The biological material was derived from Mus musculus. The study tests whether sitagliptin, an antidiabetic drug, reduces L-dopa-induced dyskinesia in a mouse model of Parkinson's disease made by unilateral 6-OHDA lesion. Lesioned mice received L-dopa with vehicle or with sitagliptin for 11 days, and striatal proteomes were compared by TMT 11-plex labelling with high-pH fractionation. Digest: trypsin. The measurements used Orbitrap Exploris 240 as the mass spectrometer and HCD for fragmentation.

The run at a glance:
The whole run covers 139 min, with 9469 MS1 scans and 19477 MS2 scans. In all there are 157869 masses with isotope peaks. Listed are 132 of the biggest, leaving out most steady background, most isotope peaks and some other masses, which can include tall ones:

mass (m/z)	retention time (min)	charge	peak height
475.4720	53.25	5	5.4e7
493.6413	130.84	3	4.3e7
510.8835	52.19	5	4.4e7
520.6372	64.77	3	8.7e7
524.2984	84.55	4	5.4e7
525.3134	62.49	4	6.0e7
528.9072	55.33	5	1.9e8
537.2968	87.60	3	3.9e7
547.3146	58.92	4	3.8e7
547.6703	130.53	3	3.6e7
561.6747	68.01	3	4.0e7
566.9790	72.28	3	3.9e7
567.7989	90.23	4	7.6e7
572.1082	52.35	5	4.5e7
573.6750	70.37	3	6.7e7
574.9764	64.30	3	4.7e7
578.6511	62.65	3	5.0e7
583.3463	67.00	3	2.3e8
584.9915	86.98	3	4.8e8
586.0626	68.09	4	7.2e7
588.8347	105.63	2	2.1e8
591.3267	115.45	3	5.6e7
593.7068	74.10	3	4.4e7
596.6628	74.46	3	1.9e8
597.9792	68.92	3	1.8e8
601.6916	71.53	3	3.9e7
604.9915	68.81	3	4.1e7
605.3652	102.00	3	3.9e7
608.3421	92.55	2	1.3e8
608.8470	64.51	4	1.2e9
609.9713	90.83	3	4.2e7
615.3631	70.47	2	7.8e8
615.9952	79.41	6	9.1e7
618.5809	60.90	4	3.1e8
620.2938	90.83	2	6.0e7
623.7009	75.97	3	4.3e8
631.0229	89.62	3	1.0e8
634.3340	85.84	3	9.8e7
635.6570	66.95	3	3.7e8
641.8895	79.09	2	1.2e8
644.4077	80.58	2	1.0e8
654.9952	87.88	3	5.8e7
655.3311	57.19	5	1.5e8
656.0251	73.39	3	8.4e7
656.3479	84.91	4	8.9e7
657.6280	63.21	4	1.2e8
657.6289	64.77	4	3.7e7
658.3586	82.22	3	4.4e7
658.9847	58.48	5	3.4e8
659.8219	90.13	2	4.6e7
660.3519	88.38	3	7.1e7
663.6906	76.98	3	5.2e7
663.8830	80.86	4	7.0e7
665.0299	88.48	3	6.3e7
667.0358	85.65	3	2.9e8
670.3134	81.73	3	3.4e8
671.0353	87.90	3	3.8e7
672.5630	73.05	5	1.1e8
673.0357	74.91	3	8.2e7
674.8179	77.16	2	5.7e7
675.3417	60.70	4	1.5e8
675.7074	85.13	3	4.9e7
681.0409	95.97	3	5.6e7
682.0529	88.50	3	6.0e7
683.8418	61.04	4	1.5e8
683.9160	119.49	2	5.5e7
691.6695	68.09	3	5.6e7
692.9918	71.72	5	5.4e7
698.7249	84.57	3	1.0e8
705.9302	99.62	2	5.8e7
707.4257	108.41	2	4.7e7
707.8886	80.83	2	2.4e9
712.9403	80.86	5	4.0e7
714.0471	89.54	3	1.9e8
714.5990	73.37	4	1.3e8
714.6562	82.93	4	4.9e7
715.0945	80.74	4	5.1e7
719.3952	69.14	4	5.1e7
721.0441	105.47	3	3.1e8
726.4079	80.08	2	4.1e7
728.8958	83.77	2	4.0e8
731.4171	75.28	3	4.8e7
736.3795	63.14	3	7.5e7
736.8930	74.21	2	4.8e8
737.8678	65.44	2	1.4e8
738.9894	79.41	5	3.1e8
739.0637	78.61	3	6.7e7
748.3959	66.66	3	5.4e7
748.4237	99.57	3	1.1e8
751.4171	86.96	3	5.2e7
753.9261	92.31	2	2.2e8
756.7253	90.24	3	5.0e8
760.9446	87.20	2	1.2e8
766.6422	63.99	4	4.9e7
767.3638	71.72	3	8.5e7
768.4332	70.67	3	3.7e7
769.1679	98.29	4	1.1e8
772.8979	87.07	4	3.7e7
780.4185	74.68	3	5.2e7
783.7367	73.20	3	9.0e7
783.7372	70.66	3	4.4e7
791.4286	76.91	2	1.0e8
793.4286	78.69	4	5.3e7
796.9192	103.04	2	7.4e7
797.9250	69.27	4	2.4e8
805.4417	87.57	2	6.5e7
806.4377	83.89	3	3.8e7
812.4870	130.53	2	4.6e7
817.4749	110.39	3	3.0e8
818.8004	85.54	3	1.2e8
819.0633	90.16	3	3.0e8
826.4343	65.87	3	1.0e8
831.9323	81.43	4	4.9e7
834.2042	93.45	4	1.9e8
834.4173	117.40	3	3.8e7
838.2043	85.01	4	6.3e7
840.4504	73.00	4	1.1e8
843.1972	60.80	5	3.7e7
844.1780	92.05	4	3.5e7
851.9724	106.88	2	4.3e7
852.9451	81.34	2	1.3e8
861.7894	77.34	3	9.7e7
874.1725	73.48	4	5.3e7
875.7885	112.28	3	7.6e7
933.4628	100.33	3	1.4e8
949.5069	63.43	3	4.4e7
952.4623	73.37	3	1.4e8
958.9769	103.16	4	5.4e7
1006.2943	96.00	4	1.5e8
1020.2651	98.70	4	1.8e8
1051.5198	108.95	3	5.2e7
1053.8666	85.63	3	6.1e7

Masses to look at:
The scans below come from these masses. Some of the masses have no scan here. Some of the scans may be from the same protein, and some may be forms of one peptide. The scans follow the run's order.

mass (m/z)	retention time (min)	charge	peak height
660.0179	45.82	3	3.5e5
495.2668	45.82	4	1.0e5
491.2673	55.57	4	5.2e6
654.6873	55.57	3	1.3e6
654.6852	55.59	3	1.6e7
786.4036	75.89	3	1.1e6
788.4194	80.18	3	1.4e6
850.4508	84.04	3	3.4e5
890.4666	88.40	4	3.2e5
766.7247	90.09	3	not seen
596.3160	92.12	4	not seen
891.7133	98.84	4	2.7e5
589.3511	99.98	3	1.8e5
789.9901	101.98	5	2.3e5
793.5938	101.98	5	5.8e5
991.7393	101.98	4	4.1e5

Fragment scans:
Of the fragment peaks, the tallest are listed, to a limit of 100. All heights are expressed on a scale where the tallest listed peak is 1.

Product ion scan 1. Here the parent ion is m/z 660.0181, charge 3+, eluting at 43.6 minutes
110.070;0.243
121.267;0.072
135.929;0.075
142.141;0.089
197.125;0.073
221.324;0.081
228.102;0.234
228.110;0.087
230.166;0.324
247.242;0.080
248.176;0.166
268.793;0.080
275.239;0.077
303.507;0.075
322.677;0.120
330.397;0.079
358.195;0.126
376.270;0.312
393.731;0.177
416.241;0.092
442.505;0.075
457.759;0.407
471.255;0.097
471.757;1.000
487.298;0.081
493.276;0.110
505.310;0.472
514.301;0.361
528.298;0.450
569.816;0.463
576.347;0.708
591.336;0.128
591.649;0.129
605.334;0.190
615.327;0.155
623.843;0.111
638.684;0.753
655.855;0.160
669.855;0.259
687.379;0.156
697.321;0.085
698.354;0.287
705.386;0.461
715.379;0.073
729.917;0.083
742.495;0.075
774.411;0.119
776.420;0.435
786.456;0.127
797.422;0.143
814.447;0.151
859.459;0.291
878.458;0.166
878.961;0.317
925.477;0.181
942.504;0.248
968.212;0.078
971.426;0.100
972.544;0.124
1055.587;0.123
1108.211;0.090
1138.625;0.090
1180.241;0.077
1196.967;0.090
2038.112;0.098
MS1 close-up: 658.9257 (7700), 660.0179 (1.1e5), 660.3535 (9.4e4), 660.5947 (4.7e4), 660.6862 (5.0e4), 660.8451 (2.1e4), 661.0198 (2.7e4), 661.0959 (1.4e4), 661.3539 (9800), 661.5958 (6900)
Interpreted peaks: 376.270 (y1 +K(tmt)) | 505.310 (y2 +E) | 576.347 (y3 +A) | 705.386 (y4 +E) | 776.420 (y5 +A) | 322.677 (b3^2 +(tmt)-ERE) | 715.379 (b4 +A) | 358.195 (b4^2) | 814.447 (b5 +V) | 942.504 (b6 +Q) | 471.757 (b6^2) | 1055.587 (b7 +L) | 528.298 (b7^2) | 487.298 (y2-H2O) | 687.379 (y4-H2O) | 859.459 (y6-CH4SO) | 972.544 (y7-CH4SO) | 698.354 (b4-NH3) | 797.422 (b5-NH3) | 925.477 (b6-NH3) | 1138.625 (b8-CH4SO) | 786.456 (a5) | 638.684 (parent-CH4SO^3) | 230.166 (whole tag)
Call: (tmt)-EREAVQLM(ox)AEAEK(tmt) [98%]
Source protein: Beta-soluble NSF attachment protein (Napb, P28663)

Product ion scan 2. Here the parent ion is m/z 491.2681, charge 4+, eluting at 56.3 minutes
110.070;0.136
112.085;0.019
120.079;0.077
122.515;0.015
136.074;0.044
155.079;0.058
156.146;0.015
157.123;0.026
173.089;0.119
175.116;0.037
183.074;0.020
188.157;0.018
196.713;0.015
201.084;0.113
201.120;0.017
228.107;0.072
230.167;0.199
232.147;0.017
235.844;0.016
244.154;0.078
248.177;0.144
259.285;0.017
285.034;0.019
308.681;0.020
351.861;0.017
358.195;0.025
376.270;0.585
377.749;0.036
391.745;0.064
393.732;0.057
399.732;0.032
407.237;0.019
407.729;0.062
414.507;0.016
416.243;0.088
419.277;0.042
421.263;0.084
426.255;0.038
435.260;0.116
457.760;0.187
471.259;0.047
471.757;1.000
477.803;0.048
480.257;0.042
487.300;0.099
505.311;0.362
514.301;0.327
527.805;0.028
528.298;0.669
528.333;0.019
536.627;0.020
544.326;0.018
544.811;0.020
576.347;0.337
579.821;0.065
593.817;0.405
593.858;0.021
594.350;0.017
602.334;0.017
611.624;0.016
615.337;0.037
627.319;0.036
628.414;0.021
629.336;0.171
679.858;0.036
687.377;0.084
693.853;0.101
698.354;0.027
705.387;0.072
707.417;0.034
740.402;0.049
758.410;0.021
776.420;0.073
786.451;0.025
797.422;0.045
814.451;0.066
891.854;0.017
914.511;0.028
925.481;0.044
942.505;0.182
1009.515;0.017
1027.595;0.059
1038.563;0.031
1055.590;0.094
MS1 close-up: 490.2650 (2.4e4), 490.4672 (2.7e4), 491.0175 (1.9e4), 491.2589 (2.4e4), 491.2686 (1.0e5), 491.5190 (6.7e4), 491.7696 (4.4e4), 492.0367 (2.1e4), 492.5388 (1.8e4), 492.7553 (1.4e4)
Relative to scan 1, this peptide measures about 15.99 Da lighter. Recurring here: scan 1's b6^2, b7, b7^2, y1, y2, y3, y4 and y5.
Interpreted peaks: 376.270 (y1 +K(tmt)) | 505.311 (y2 +E) | 576.347 (y3 +A) | 705.387 (y4 +E) | 776.420 (y5 +A) | 358.195 (b4^2) | 814.451 (b5 +V) | 407.729 (b5^2) | 942.505 (b6 +Q) | 471.757 (b6^2) | 1055.590 (b7 +L) | 528.298 (b7^2) | 593.817 (b8^2 +M) | 629.336 (b9^2 +A) | 693.853 (b10^2 +E) | 487.300 (y2-H2O) | 244.154 (y2-H2O^2) | 687.377 (y4-H2O) | 758.410 (y5-H2O) | 615.337 (y9-H2O^2) | 627.319 (b3-NH3) | 698.354 (b4-NH3) | 797.422 (b5-NH3) | 925.481 (b6-NH3) | 1038.563 (b7-NH3) | 786.451 (a5) | 914.511 (a6) | 1027.595 (a7) | 173.089 (EA-CO internal) | 183.074 (EA-H2O internal) | 201.084 (EA internal) | 112.085 (R-NH3 immonium) | 230.167 (whole tag)
Call: (tmt)-EREAVQLMAEAEK(tmt) [95%]
Source protein: Beta-soluble NSF attachment protein (Napb, P28663)

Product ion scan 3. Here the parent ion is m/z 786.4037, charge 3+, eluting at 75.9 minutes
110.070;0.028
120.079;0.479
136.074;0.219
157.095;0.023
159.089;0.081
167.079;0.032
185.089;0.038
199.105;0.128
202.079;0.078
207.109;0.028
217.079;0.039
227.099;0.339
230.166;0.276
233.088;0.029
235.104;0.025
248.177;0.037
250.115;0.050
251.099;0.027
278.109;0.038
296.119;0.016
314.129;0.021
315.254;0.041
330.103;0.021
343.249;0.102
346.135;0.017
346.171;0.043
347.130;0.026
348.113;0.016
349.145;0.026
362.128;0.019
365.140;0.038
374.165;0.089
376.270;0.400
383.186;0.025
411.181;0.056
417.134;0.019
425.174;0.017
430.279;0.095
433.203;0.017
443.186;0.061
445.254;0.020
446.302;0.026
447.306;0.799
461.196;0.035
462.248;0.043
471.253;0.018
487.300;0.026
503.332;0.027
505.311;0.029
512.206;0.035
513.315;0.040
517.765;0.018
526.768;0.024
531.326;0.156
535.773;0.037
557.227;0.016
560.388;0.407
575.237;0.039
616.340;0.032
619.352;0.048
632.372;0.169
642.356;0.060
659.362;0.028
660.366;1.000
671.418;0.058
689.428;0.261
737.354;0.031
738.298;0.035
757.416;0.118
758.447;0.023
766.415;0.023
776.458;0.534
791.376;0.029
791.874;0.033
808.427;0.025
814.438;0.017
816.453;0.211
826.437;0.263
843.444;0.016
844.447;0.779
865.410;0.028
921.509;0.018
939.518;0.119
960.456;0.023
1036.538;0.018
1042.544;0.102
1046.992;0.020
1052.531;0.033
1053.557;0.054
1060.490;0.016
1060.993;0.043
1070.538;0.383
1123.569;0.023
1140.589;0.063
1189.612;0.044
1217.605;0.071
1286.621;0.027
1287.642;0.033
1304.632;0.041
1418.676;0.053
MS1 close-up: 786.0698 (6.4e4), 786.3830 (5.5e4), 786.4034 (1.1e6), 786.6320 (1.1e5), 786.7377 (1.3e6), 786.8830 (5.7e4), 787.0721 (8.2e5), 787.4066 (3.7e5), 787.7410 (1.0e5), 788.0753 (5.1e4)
Interpreted peaks: 376.270 (y1 +K(tmt)) | 447.306 (y2 +A) | 560.388 (y3 +I) | 689.428 (y4 +E) | 776.458 (y5 +S) | 939.518 (y6 +Y) | 1053.557 (y7 +N) | 1140.589 (y8 +S) | 343.249 (b1 +(tmt)-L) | 430.279 (b2 +S) | 531.326 (b3 +T) | 660.366 (b4 +E) | 757.416 (b5 +P) | 844.447 (b6 +S) | 1070.538 (b8 +PE) | 1217.605 (b9 +F) | 1304.632 (b10 +S) | 1418.676 (b11 +N) | 671.418 (y4-H2O) | 758.447 (y5-H2O) | 921.509 (y6-H2O) | 1036.538 (y7-NH3) | 1123.569 (y8-NH3) | 513.315 (b3-H2O) | 642.356 (b4-H2O) | 826.437 (b6-H2O) | 1052.531 (b8-H2O) | 1286.621 (b10-H2O) | 315.254 (a1) | 503.332 (a3) | 632.372 (a4) | 816.453 (a6) | 1042.544 (a8) | 1189.612 (a9) | 157.095 (PS-CO internal) | 167.079 (PS-H2O internal) | 185.089 (PS internal) | 199.105 (EP-CO internal) | 202.079 (SN internal) | 207.109 (FS-CO internal) | 217.079 (SE internal) | 227.099 (EP internal) | 233.088 (YS-H2O internal) | 235.104 (FS internal) | 250.115 (NY-CO internal) | 251.099 (YS internal) | 278.109 (NY internal) | 296.119 (EPS-H2O internal) | 314.129 (EPS internal) | 347.130 (SNY-H2O internal) | 349.145 (FSN internal) | 365.140 (SNY internal) | 374.165 (PEF internal) | 411.181 (EPSP internal) | 461.196 (SPEF internal) | 512.206 (FSNY internal) | 575.237 (PEFSN internal) | 738.298 (PEFSNY internal) | 120.079 (F immonium) | 136.074 (Y immonium) | 230.166 (whole tag)
Call: (tmt)-LSTEPSPEFSNYSEIAK(tmt) [99%]
Source protein: Reticulon-4 (Rtn4, Q99P72)

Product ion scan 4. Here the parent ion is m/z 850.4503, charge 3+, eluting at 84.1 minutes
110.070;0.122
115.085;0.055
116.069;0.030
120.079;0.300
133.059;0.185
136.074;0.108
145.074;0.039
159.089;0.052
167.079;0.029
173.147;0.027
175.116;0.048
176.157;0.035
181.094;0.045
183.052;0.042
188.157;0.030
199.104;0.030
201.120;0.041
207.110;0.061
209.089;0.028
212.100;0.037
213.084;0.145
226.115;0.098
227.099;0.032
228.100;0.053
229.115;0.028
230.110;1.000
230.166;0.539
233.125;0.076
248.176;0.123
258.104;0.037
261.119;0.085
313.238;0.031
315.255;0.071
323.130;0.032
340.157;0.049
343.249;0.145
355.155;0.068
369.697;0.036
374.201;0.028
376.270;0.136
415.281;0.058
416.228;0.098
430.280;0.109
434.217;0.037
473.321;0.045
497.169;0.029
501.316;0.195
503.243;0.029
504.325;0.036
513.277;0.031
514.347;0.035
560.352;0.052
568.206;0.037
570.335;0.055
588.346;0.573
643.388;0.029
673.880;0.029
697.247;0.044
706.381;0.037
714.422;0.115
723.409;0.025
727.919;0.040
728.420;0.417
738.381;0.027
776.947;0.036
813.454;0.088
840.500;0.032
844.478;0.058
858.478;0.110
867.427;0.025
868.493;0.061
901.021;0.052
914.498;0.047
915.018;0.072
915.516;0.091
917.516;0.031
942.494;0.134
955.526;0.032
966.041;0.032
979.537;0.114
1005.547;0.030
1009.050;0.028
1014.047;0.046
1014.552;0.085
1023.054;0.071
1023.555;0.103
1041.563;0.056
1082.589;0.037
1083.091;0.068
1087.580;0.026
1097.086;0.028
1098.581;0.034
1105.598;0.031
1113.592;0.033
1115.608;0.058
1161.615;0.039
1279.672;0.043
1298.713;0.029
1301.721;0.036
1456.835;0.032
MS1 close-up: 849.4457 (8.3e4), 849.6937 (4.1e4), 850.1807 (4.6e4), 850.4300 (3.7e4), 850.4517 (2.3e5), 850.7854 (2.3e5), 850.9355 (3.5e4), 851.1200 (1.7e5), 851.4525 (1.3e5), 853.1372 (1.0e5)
Interpreted peaks: 133.059 (y1 +N) | 230.110 (y2 +P) | 343.249 (b1 +(tmt)-L) | 430.280 (b2 +S) | 501.316 (b3 +A) | 588.346 (b4 +S) | 813.454 (b6 +PQ) | 942.494 (b7 +E) | 1041.563 (b8 +V) | 1098.581 (b9 +G) | 728.420 (b10^2 +K(tmt)) | 776.947 (b11^2 +P) | 858.478 (b12^2 +Y) | 915.018 (b13^2 +L) | 979.537 (b14^2 +E) | 1023.054 (b15^2 +S) | 212.100 (y2-H2O) | 213.084 (y2-NH3) | 340.157 (y3-H2O) | 570.335 (b4-H2O) | 1023.555 (b8-H2O) | 1014.047 (b15-H2O^2) | 1087.580 (b16-H2O^2) | 315.255 (a1) | 473.321 (a3) | 560.352 (a4) | 914.498 (a7) | 201.120 (EV-CO internal) | 226.115 (PQ internal) | 229.115 (EV internal) | 233.125 (PY-CO internal) | 258.104 (QE internal) | 261.119 (PY internal) | 355.155 (PQE internal) | 374.201 (PYL internal) | 415.281 (GK(tmt) internal) | 503.243 (PYLE internal) | 514.347 (VGK(tmt) internal) | 643.388 (EVGK(tmt) internal) | 868.493 (PQEVGK(tmt) internal) | 120.079 (F immonium) | 136.074 (Y immonium) | 230.166 (whole tag) | 915.516 (b13^2 isotope) | 1014.552 (b15-H2O^2 isotope)
Call: (tmt)-LSASPQEVGK(tmt)PYLESFQPN [99%]
Source protein: Reticulon-4 (Rtn4, Q99P72)

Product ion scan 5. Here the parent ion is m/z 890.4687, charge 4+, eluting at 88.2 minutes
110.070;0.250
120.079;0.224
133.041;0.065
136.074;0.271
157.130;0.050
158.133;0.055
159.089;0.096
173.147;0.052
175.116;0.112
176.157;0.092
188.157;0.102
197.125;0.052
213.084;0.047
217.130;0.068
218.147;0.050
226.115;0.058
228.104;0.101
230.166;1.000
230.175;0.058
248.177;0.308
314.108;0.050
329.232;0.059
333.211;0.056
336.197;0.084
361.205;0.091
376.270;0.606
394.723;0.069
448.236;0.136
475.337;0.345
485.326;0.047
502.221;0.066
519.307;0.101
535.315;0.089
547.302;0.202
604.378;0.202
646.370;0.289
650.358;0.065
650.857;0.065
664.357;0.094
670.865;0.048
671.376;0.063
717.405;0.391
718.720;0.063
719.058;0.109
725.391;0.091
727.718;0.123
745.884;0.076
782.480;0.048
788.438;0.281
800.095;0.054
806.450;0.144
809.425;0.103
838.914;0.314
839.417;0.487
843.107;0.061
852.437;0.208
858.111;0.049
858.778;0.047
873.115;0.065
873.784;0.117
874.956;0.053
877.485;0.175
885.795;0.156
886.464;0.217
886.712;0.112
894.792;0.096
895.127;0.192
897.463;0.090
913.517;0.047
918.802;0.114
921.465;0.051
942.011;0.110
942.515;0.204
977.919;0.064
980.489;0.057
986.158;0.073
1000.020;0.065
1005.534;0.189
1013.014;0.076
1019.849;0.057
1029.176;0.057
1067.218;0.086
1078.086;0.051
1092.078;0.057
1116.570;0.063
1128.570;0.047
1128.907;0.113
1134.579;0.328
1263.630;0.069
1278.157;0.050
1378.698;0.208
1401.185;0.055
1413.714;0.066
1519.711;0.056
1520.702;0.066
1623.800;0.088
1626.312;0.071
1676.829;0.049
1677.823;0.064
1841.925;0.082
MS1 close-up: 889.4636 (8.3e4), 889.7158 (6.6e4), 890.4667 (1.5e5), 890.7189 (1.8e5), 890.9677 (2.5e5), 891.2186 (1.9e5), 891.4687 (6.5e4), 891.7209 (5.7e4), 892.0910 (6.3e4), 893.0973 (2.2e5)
Interpreted peaks: 376.270 (y1 +K(tmt)) | 475.337 (y2 +V) | 604.378 (y3 +E) | 806.450 (y4 +W(ox)) | 877.485 (y5 +A) | 1005.534 (y6 +Q) | 1134.579 (y7 +E) | 1378.698 (y9 +PF) | 942.011 (y11^2 +FK(tmt)) | 1116.570 (y14^2 +YAD) | 361.205 (b1 +(tmt)-M) | 448.236 (b2 +S) | 547.302 (b3 +V) | 646.370 (b4 +V) | 717.405 (b5 +A) | 913.517 (b7 +PV) | 535.315 (b8^2 +R) | 664.357 (b10^2 +EE) | 745.884 (b11^2 +Y) | 1676.829 (b13 +AD) | 838.914 (b13^2) | 727.718 (b15^3 +FK(tmt)) | 894.792 (b19^3) | 788.438 (y4-H2O) | 394.723 (y4-H2O^2) | 1263.630 (y8-H2O) | 333.211 (a1) | 519.307 (a3) | 197.125 (PV internal) | 502.221 (PFEQ internal) | 120.079 (F immonium) | 136.074 (Y immonium) | 159.089 (W immonium) | 230.166 (whole tag) | 839.417 (b13^2 isotope) | 895.127 (b19^3 isotope) | 942.515 (y11^2 isotope) | 1677.823 (b13 isotope)
Call: (tmt)-MSVVAPVREEYADFK(tmt)PFEQAW(ox)EVK(tmt) [90%]
Source protein: Reticulon-4 (Rtn4, Q99P72)

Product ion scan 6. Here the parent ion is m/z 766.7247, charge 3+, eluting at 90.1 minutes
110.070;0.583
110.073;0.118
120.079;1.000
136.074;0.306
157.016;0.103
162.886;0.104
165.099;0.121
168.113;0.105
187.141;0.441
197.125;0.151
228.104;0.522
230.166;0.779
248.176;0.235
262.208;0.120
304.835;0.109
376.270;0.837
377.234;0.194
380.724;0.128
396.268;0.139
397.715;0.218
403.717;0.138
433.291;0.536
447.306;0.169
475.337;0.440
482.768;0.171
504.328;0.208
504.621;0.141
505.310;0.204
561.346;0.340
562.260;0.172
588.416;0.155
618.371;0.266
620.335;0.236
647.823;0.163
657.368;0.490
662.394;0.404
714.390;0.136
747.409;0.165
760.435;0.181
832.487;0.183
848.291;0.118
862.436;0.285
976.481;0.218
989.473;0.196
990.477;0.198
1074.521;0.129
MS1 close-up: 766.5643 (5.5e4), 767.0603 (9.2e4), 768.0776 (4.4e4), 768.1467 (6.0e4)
Interpreted peaks: 376.270 (y1 +K(tmt)) | 475.337 (y2 +V) | 588.416 (y3 +I) | 832.487 (y5 +DE) | 377.234 (b1 +(tmt)-F) | 618.371 (b3 +LQ) | 747.409 (b4 +E) | 862.436 (b5 +D) | 976.481 (b6 +N) | 120.079 (F immonium) | 230.166 (whole tag)
Call: (tmt)-FLQEDNM(ox)ETLDEIVK(tmt) [99%]
Source protein: Cytochrome P450 4X1 (Cyp4x1, Q6A152)

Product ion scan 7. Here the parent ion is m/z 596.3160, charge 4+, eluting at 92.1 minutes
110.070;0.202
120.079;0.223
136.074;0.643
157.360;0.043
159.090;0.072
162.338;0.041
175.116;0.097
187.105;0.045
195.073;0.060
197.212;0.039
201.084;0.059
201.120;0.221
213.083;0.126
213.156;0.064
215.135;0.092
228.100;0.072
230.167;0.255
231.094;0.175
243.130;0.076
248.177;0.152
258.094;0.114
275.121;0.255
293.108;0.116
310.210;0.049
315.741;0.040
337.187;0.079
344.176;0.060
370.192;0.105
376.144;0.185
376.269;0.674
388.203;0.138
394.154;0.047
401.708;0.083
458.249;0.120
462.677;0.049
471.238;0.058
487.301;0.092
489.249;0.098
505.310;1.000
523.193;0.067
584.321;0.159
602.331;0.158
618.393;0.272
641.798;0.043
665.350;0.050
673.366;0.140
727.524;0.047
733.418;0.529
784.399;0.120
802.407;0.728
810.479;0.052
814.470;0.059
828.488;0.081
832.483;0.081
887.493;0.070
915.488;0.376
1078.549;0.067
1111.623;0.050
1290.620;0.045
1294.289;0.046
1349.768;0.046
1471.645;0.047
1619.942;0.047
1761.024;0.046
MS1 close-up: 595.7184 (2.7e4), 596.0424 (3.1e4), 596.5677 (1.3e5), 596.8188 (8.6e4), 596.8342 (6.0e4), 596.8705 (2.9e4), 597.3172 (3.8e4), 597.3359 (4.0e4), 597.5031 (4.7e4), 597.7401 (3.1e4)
Interpreted peaks: 376.269 (y1 +K(tmt)) | 505.310 (y2 +E) | 618.393 (y3 +I) | 733.418 (y4 +D) | 832.483 (y5 +V) | 275.121 (b2 +HH) | 388.203 (b3 +I) | 489.249 (b4 +T) | 602.331 (b5 +I) | 673.366 (b6 +A) | 337.187 (b6^2) | 802.407 (b7 +E) | 401.708 (b7^2) | 915.488 (b8 +I) | 458.249 (b8^2) | 1078.549 (b9 +Y) | 487.301 (y2-H2O) | 814.470 (y5-H2O) | 370.192 (b3-H2O) | 471.238 (b4-H2O) | 584.321 (b5-H2O) | 784.399 (b7-H2O) | 1290.620 (b11-H2O) | 887.493 (a8) | 201.084 (AE internal) | 213.083 (ET-H2O internal) | 213.156 (LV internal) | 215.135 (IT internal) | 231.094 (ET internal) | 243.130 (EI internal) | 293.108 (YE internal) | 344.176 (TEL internal) | 376.144 (YET-H2O internal) | 394.154 (YET internal) | 523.193 (YETE internal) | 110.070 (H immonium) | 136.074 (Y immonium) | 230.167 (whole tag)
Call: HHITIAEIYETELVDIEK(tmt) [99%]
Source protein: Beta-soluble NSF attachment protein (Napb, P28663)

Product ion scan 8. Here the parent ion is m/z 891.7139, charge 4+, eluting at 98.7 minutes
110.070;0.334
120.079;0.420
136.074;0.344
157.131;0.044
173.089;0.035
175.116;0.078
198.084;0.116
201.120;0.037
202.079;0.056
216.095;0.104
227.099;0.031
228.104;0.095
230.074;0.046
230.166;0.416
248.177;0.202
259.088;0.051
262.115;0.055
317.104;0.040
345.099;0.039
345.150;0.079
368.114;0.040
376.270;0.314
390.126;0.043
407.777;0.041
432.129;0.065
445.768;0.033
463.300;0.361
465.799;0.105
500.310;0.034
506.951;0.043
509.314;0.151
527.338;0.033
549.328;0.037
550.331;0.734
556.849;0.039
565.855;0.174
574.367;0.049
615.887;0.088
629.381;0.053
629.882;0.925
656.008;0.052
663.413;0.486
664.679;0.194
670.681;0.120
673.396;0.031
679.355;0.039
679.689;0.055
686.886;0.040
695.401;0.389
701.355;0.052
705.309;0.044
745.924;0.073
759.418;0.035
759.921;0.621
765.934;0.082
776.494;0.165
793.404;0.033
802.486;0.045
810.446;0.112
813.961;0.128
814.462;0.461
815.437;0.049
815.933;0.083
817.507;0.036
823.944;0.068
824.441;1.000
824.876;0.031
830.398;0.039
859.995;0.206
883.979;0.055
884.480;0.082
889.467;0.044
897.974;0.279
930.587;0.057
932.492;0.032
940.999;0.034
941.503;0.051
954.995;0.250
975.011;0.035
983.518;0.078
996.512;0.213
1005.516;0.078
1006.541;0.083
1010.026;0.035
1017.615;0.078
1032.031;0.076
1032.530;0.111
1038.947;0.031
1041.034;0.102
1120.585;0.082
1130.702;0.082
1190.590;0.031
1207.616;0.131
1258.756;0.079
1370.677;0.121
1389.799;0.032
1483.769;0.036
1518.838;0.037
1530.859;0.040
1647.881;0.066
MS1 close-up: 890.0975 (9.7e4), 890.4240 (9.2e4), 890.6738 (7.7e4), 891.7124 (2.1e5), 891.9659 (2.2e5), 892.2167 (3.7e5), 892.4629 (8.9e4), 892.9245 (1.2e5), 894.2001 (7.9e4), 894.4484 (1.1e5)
Interpreted peaks: 376.270 (y1 +K(tmt)) | 463.300 (y2 +S) | 550.331 (y3 +S) | 663.413 (y4 +L) | 776.494 (y5 +L) | 1006.541 (y7 +DD) | 1120.585 (y8 +N) | 1207.616 (y9 +S) | 1370.677 (y10 +Y) | 1483.769 (y11 +I) | 817.507 (b3 +(tmt)-K(tmt)ET) | 930.587 (b4 +I) | 465.799 (b4^2) | 1017.615 (b5 +S) | 509.314 (b5^2) | 1130.702 (b6 +L) | 565.855 (b6^2) | 1258.756 (b7 +Q) | 629.882 (b7^2) | 1389.799 (b8 +M) | 695.401 (b8^2) | 1518.838 (b9 +E) | 759.921 (b9^2) | 1647.881 (b10 +E) | 824.441 (b10^2) | 897.974 (b11^2 +F) | 954.995 (b12^2 +N) | 1005.516 (b13^2 +T) | 1041.034 (b14^2 +A) | 1190.590 (y9-NH3) | 500.310 (b5-H2O^2) | 556.849 (b6-H2O^2) | 686.886 (b8-NH3^2) | 815.437 (b10-H2O^2) | 815.933 (b10-NH3^2) | 889.467 (b11-NH3^2) | 996.512 (b13-H2O^2) | 1032.031 (b14-H2O^2) | 1032.530 (b14-NH3^2) | 173.089 (TA internal) | 198.084 (NT-H2O internal) | 201.120 (IS internal) | 202.079 (SN internal) | 216.095 (NT internal) | 230.074 (ND internal) | 259.088 (EE internal) | 262.115 (FN internal) | 317.104 (SND internal) | 345.099 (NDD internal) | 390.126 (MEE internal) | 432.129 (SNDD internal) | 120.079 (F immonium) | 136.074 (Y immonium) | 230.166 (whole tag)
Call: (tmt)-K(tmt)ETISLQMEEFNTAIYSNDDLLSSK(tmt) [99%]
Source protein: Reticulon-4 (Rtn4, Q99P72)

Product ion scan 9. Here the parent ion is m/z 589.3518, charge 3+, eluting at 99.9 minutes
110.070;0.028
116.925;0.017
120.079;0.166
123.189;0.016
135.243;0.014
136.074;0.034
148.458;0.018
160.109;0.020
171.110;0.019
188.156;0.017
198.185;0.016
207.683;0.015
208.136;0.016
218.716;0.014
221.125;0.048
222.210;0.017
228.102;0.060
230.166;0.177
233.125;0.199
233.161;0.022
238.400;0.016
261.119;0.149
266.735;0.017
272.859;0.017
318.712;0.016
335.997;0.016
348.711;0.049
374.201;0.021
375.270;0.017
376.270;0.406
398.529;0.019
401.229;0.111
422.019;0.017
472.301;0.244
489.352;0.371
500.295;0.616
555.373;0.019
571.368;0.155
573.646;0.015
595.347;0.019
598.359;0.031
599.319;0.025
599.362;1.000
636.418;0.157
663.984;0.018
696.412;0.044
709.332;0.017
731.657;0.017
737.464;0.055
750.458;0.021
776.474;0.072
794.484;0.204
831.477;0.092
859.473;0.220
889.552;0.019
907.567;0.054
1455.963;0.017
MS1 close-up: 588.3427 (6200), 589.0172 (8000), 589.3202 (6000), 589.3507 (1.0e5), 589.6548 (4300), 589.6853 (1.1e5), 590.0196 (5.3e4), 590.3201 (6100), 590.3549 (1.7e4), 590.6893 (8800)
Interpreted peaks: 376.270 (y1 +K(tmt)) | 489.352 (y2 +L) | 636.418 (y3 +F) | 318.712 (y3^2) | 737.464 (y4 +T) | 794.484 (y5 +G) | 907.567 (y6 +L) | 401.229 (b3 +(tmt)-GGG) | 500.295 (b4 +V) | 599.362 (b5 +V) | 696.412 (b6 +P) | 859.473 (b7 +Y) | 776.474 (y5-H2O) | 889.552 (y6-H2O) | 472.301 (a4) | 571.368 (a5) | 831.477 (a7) | 171.110 (LG internal) | 233.125 (PY-CO internal) | 261.119 (PY internal) | 374.201 (PYL internal) | 120.079 (F immonium) | 136.074 (Y immonium) | 230.166 (whole tag)
Call: (tmt)-GGGVVPYLGTFLK(tmt) [99%]
Source protein: Ral guanine nucleotide dissociation stimulator-like 2 (Rgl2, Q61193)

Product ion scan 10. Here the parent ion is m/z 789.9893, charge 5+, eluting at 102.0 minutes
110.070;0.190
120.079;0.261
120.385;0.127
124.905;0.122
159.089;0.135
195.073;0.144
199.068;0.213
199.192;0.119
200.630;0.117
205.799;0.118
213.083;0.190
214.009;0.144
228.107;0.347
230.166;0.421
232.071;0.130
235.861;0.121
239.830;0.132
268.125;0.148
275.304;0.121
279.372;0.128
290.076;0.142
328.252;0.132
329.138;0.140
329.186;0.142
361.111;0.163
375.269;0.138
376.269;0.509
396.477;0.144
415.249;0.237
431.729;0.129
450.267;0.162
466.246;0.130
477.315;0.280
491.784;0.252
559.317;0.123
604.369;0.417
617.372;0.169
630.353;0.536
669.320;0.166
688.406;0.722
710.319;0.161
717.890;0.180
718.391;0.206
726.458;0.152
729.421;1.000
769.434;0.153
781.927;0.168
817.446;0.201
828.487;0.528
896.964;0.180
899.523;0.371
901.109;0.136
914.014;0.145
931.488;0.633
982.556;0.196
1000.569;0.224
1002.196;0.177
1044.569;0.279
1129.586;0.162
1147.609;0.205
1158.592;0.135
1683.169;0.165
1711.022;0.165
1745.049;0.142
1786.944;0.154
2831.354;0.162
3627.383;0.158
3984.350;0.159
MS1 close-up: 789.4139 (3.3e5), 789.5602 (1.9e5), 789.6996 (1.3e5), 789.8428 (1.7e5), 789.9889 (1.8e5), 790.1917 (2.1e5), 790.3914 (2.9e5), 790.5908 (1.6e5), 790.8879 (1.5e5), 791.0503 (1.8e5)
Interpreted peaks: 376.269 (y1 +K(tmt)) | 477.315 (y2 +T) | 617.372 (y4 +T(-h2o)G) | 688.406 (y5 +A) | 817.446 (y6 +E) | 931.488 (y7 +N) | 466.246 (y7^2) | 1044.569 (y8 +L) | 559.317 (b3 +(tmt)-VTE) | 630.353 (b4 +A) | 729.421 (b5 +V) | 828.487 (b6 +V) | 899.523 (b7 +A) | 1000.569 (b8 +T) | 1147.609 (b9 +M(ox)) | 982.556 (b8-H2O) | 1129.586 (b9-H2O) | 329.138 (QEA internal) | 361.111 (EAC(cam) internal) | 230.166 (whole tag)
Call: (tmt)-VTEAVVATM(ox)PEGLTPDLVQEAC(cam)ESELNEAT(-h2o)GTK(tmt) [35%]
Source protein: Reticulon-4 (Rtn4, Q99P72), if the peptide is right

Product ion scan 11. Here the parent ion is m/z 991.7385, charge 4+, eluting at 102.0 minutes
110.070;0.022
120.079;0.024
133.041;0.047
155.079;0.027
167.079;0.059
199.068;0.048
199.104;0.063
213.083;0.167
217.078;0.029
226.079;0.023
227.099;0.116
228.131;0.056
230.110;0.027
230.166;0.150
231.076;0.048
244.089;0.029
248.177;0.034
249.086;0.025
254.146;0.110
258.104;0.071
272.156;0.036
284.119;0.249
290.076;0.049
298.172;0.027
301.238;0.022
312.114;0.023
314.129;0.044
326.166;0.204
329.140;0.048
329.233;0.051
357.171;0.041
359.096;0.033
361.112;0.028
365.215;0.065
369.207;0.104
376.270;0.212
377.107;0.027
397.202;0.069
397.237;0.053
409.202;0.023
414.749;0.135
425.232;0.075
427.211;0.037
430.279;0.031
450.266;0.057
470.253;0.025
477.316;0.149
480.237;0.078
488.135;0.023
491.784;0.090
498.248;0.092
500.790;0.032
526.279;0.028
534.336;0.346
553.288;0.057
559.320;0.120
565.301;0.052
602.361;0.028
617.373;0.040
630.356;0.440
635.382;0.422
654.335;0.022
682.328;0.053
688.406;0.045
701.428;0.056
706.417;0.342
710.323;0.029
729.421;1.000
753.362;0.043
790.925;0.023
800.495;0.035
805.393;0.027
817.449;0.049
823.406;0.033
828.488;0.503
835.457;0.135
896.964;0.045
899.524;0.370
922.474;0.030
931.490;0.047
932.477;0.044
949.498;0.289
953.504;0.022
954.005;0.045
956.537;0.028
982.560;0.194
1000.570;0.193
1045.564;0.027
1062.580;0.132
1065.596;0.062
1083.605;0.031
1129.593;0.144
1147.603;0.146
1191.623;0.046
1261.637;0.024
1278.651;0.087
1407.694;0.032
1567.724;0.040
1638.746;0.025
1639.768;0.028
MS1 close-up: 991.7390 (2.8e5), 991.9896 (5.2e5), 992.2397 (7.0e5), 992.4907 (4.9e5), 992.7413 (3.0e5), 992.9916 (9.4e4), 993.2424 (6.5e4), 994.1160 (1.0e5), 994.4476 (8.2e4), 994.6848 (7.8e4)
Interpreted peaks: 376.270 (y1 +K(tmt)) | 477.316 (y2 +T) | 534.336 (y3 +G) | 635.382 (y4 +T) | 706.417 (y5 +A) | 835.457 (y6 +E) | 949.498 (y7 +N) | 1062.580 (y8 +L) | 1191.623 (y9 +E) | 1278.651 (y10 +S) | 1407.694 (y11 +E) | 1567.724 (y12 +C(cam)) | 1638.746 (y13 +A) | 329.233 (b1 +(tmt)-V) | 430.279 (b2 +T) | 559.320 (b3 +E) | 630.356 (b4 +A) | 729.421 (b5 +V) | 828.488 (b6 +V) | 899.524 (b7 +A) | 1000.570 (b8 +T) | 1147.603 (b9 +M(ox)) | 617.373 (y4-H2O) | 688.406 (y5-H2O) | 817.449 (y6-H2O) | 931.490 (y7-H2O) | 932.477 (y7-NH3) | 1045.564 (y8-NH3) | 1261.637 (y10-NH3) | 982.560 (b8-H2O) | 1083.605 (b9-CH4SO) | 1129.593 (b9-H2O) | 301.238 (a1) | 602.361 (a4) | 701.428 (a5) | 800.495 (a6) | 199.068 (ES-H2O internal) | 199.104 (TP internal) | 213.083 (PD internal) | 217.078 (ES internal) | 226.079 (NE-H2O internal) | 227.099 (PE internal) | 228.131 (VQ internal) | 230.110 (ATG internal) | 231.076 (TM(ox)-H2O internal) | 244.089 (NE internal) | 249.086 (TM(ox) internal) | 254.146 (VAT-H2O internal) | 258.104 (QE internal) | 272.156 (VAT internal) | 284.119 (PEG internal) | 290.076 (C(cam)E internal) | 314.129 (TPD internal) | 326.166 (PDL internal) | 329.140 (QEA internal) | 357.171 (VQE internal) | 359.096 (C(cam)ES-H2O internal) | 361.112 (EAC(cam) internal) | 369.207 (GLTP internal) | 377.107 (C(cam)ES internal) | 397.202 (PEGL internal) | 425.232 (PDLV internal) | 427.211 (LTPD internal) | 470.253 (LVQE internal) | 498.248 (PEGLT internal) | 553.288 (PDLVQ internal) | 682.328 (PDLVQE internal) | 133.041 (C(cam) immonium) | 230.166 (whole tag)
Call: (tmt)-VTEAVVATM(ox)PEGLTPDLVQEAC(cam)ESELNEATGTK(tmt) [99%]
Source protein: Reticulon-4 (Rtn4, Q99P72)

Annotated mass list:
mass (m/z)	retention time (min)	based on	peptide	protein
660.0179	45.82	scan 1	(tmt)-EREAVQLM(ox)AEAEK(tmt)	Napb
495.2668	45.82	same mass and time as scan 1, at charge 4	(tmt)-EREAVQLM(ox)AEAEK(tmt)	Napb
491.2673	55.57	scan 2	(tmt)-EREAVQLMAEAEK(tmt)	Napb
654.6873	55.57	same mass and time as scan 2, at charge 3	(tmt)-EREAVQLMAEAEK(tmt)	Napb
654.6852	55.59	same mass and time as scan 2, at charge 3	(tmt)-EREAVQLMAEAEK(tmt)	Napb
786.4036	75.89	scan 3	(tmt)-LSTEPSPEFSNYSEIAK(tmt)	Rtn4
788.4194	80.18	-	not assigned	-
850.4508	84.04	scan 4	(tmt)-LSASPQEVGK(tmt)PYLESFQPN	Rtn4
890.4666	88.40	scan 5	(tmt)-MSVVAPVREEYADFK(tmt)PFEQAW(ox)EVK(tmt)	Rtn4
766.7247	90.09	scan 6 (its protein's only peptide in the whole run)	(tmt)-FLQEDNM(ox)ETLDEIVK(tmt)	Cyp4x1 (rests on one peptide)
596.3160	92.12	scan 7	HHITIAEIYETELVDIEK(tmt)	Napb
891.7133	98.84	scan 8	(tmt)-K(tmt)ETISLQMEEFNTAIYSNDDLLSSK(tmt)	Rtn4
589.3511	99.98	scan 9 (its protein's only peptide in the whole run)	(tmt)-GGGVVPYLGTFLK(tmt)	Rgl2 (rests on one peptide)
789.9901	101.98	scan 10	(tmt)-VTEAVVATM(ox)PEGLTPDLVQEAC(cam)ESELNEAT(-h2o)GTK(tmt) (only a guess)	Rtn4, if the peptide is right
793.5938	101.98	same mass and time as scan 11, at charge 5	(tmt)-VTEAVVATM(ox)PEGLTPDLVQEAC(cam)ESELNEATGTK(tmt)	Rtn4
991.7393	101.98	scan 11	(tmt)-VTEAVVATM(ox)PEGLTPDLVQEAC(cam)ESELNEATGTK(tmt)	Rtn4

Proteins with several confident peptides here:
- Scans 1, 2 and 7: 2 peptides of Beta-soluble NSF attachment protein (Napb, P28663). These scans cover residues 7-19 and 123-140 of its 298 residues.
- Scans 3, 4, 5, 8 and 11: 5 peptides of Reticulon-4 (Rtn4, Q99P72). These scans cover residues 357-380, 516-548, 685-701, 765-783 and 801-825 of its 1162 residues. Scan 10 may belong here too.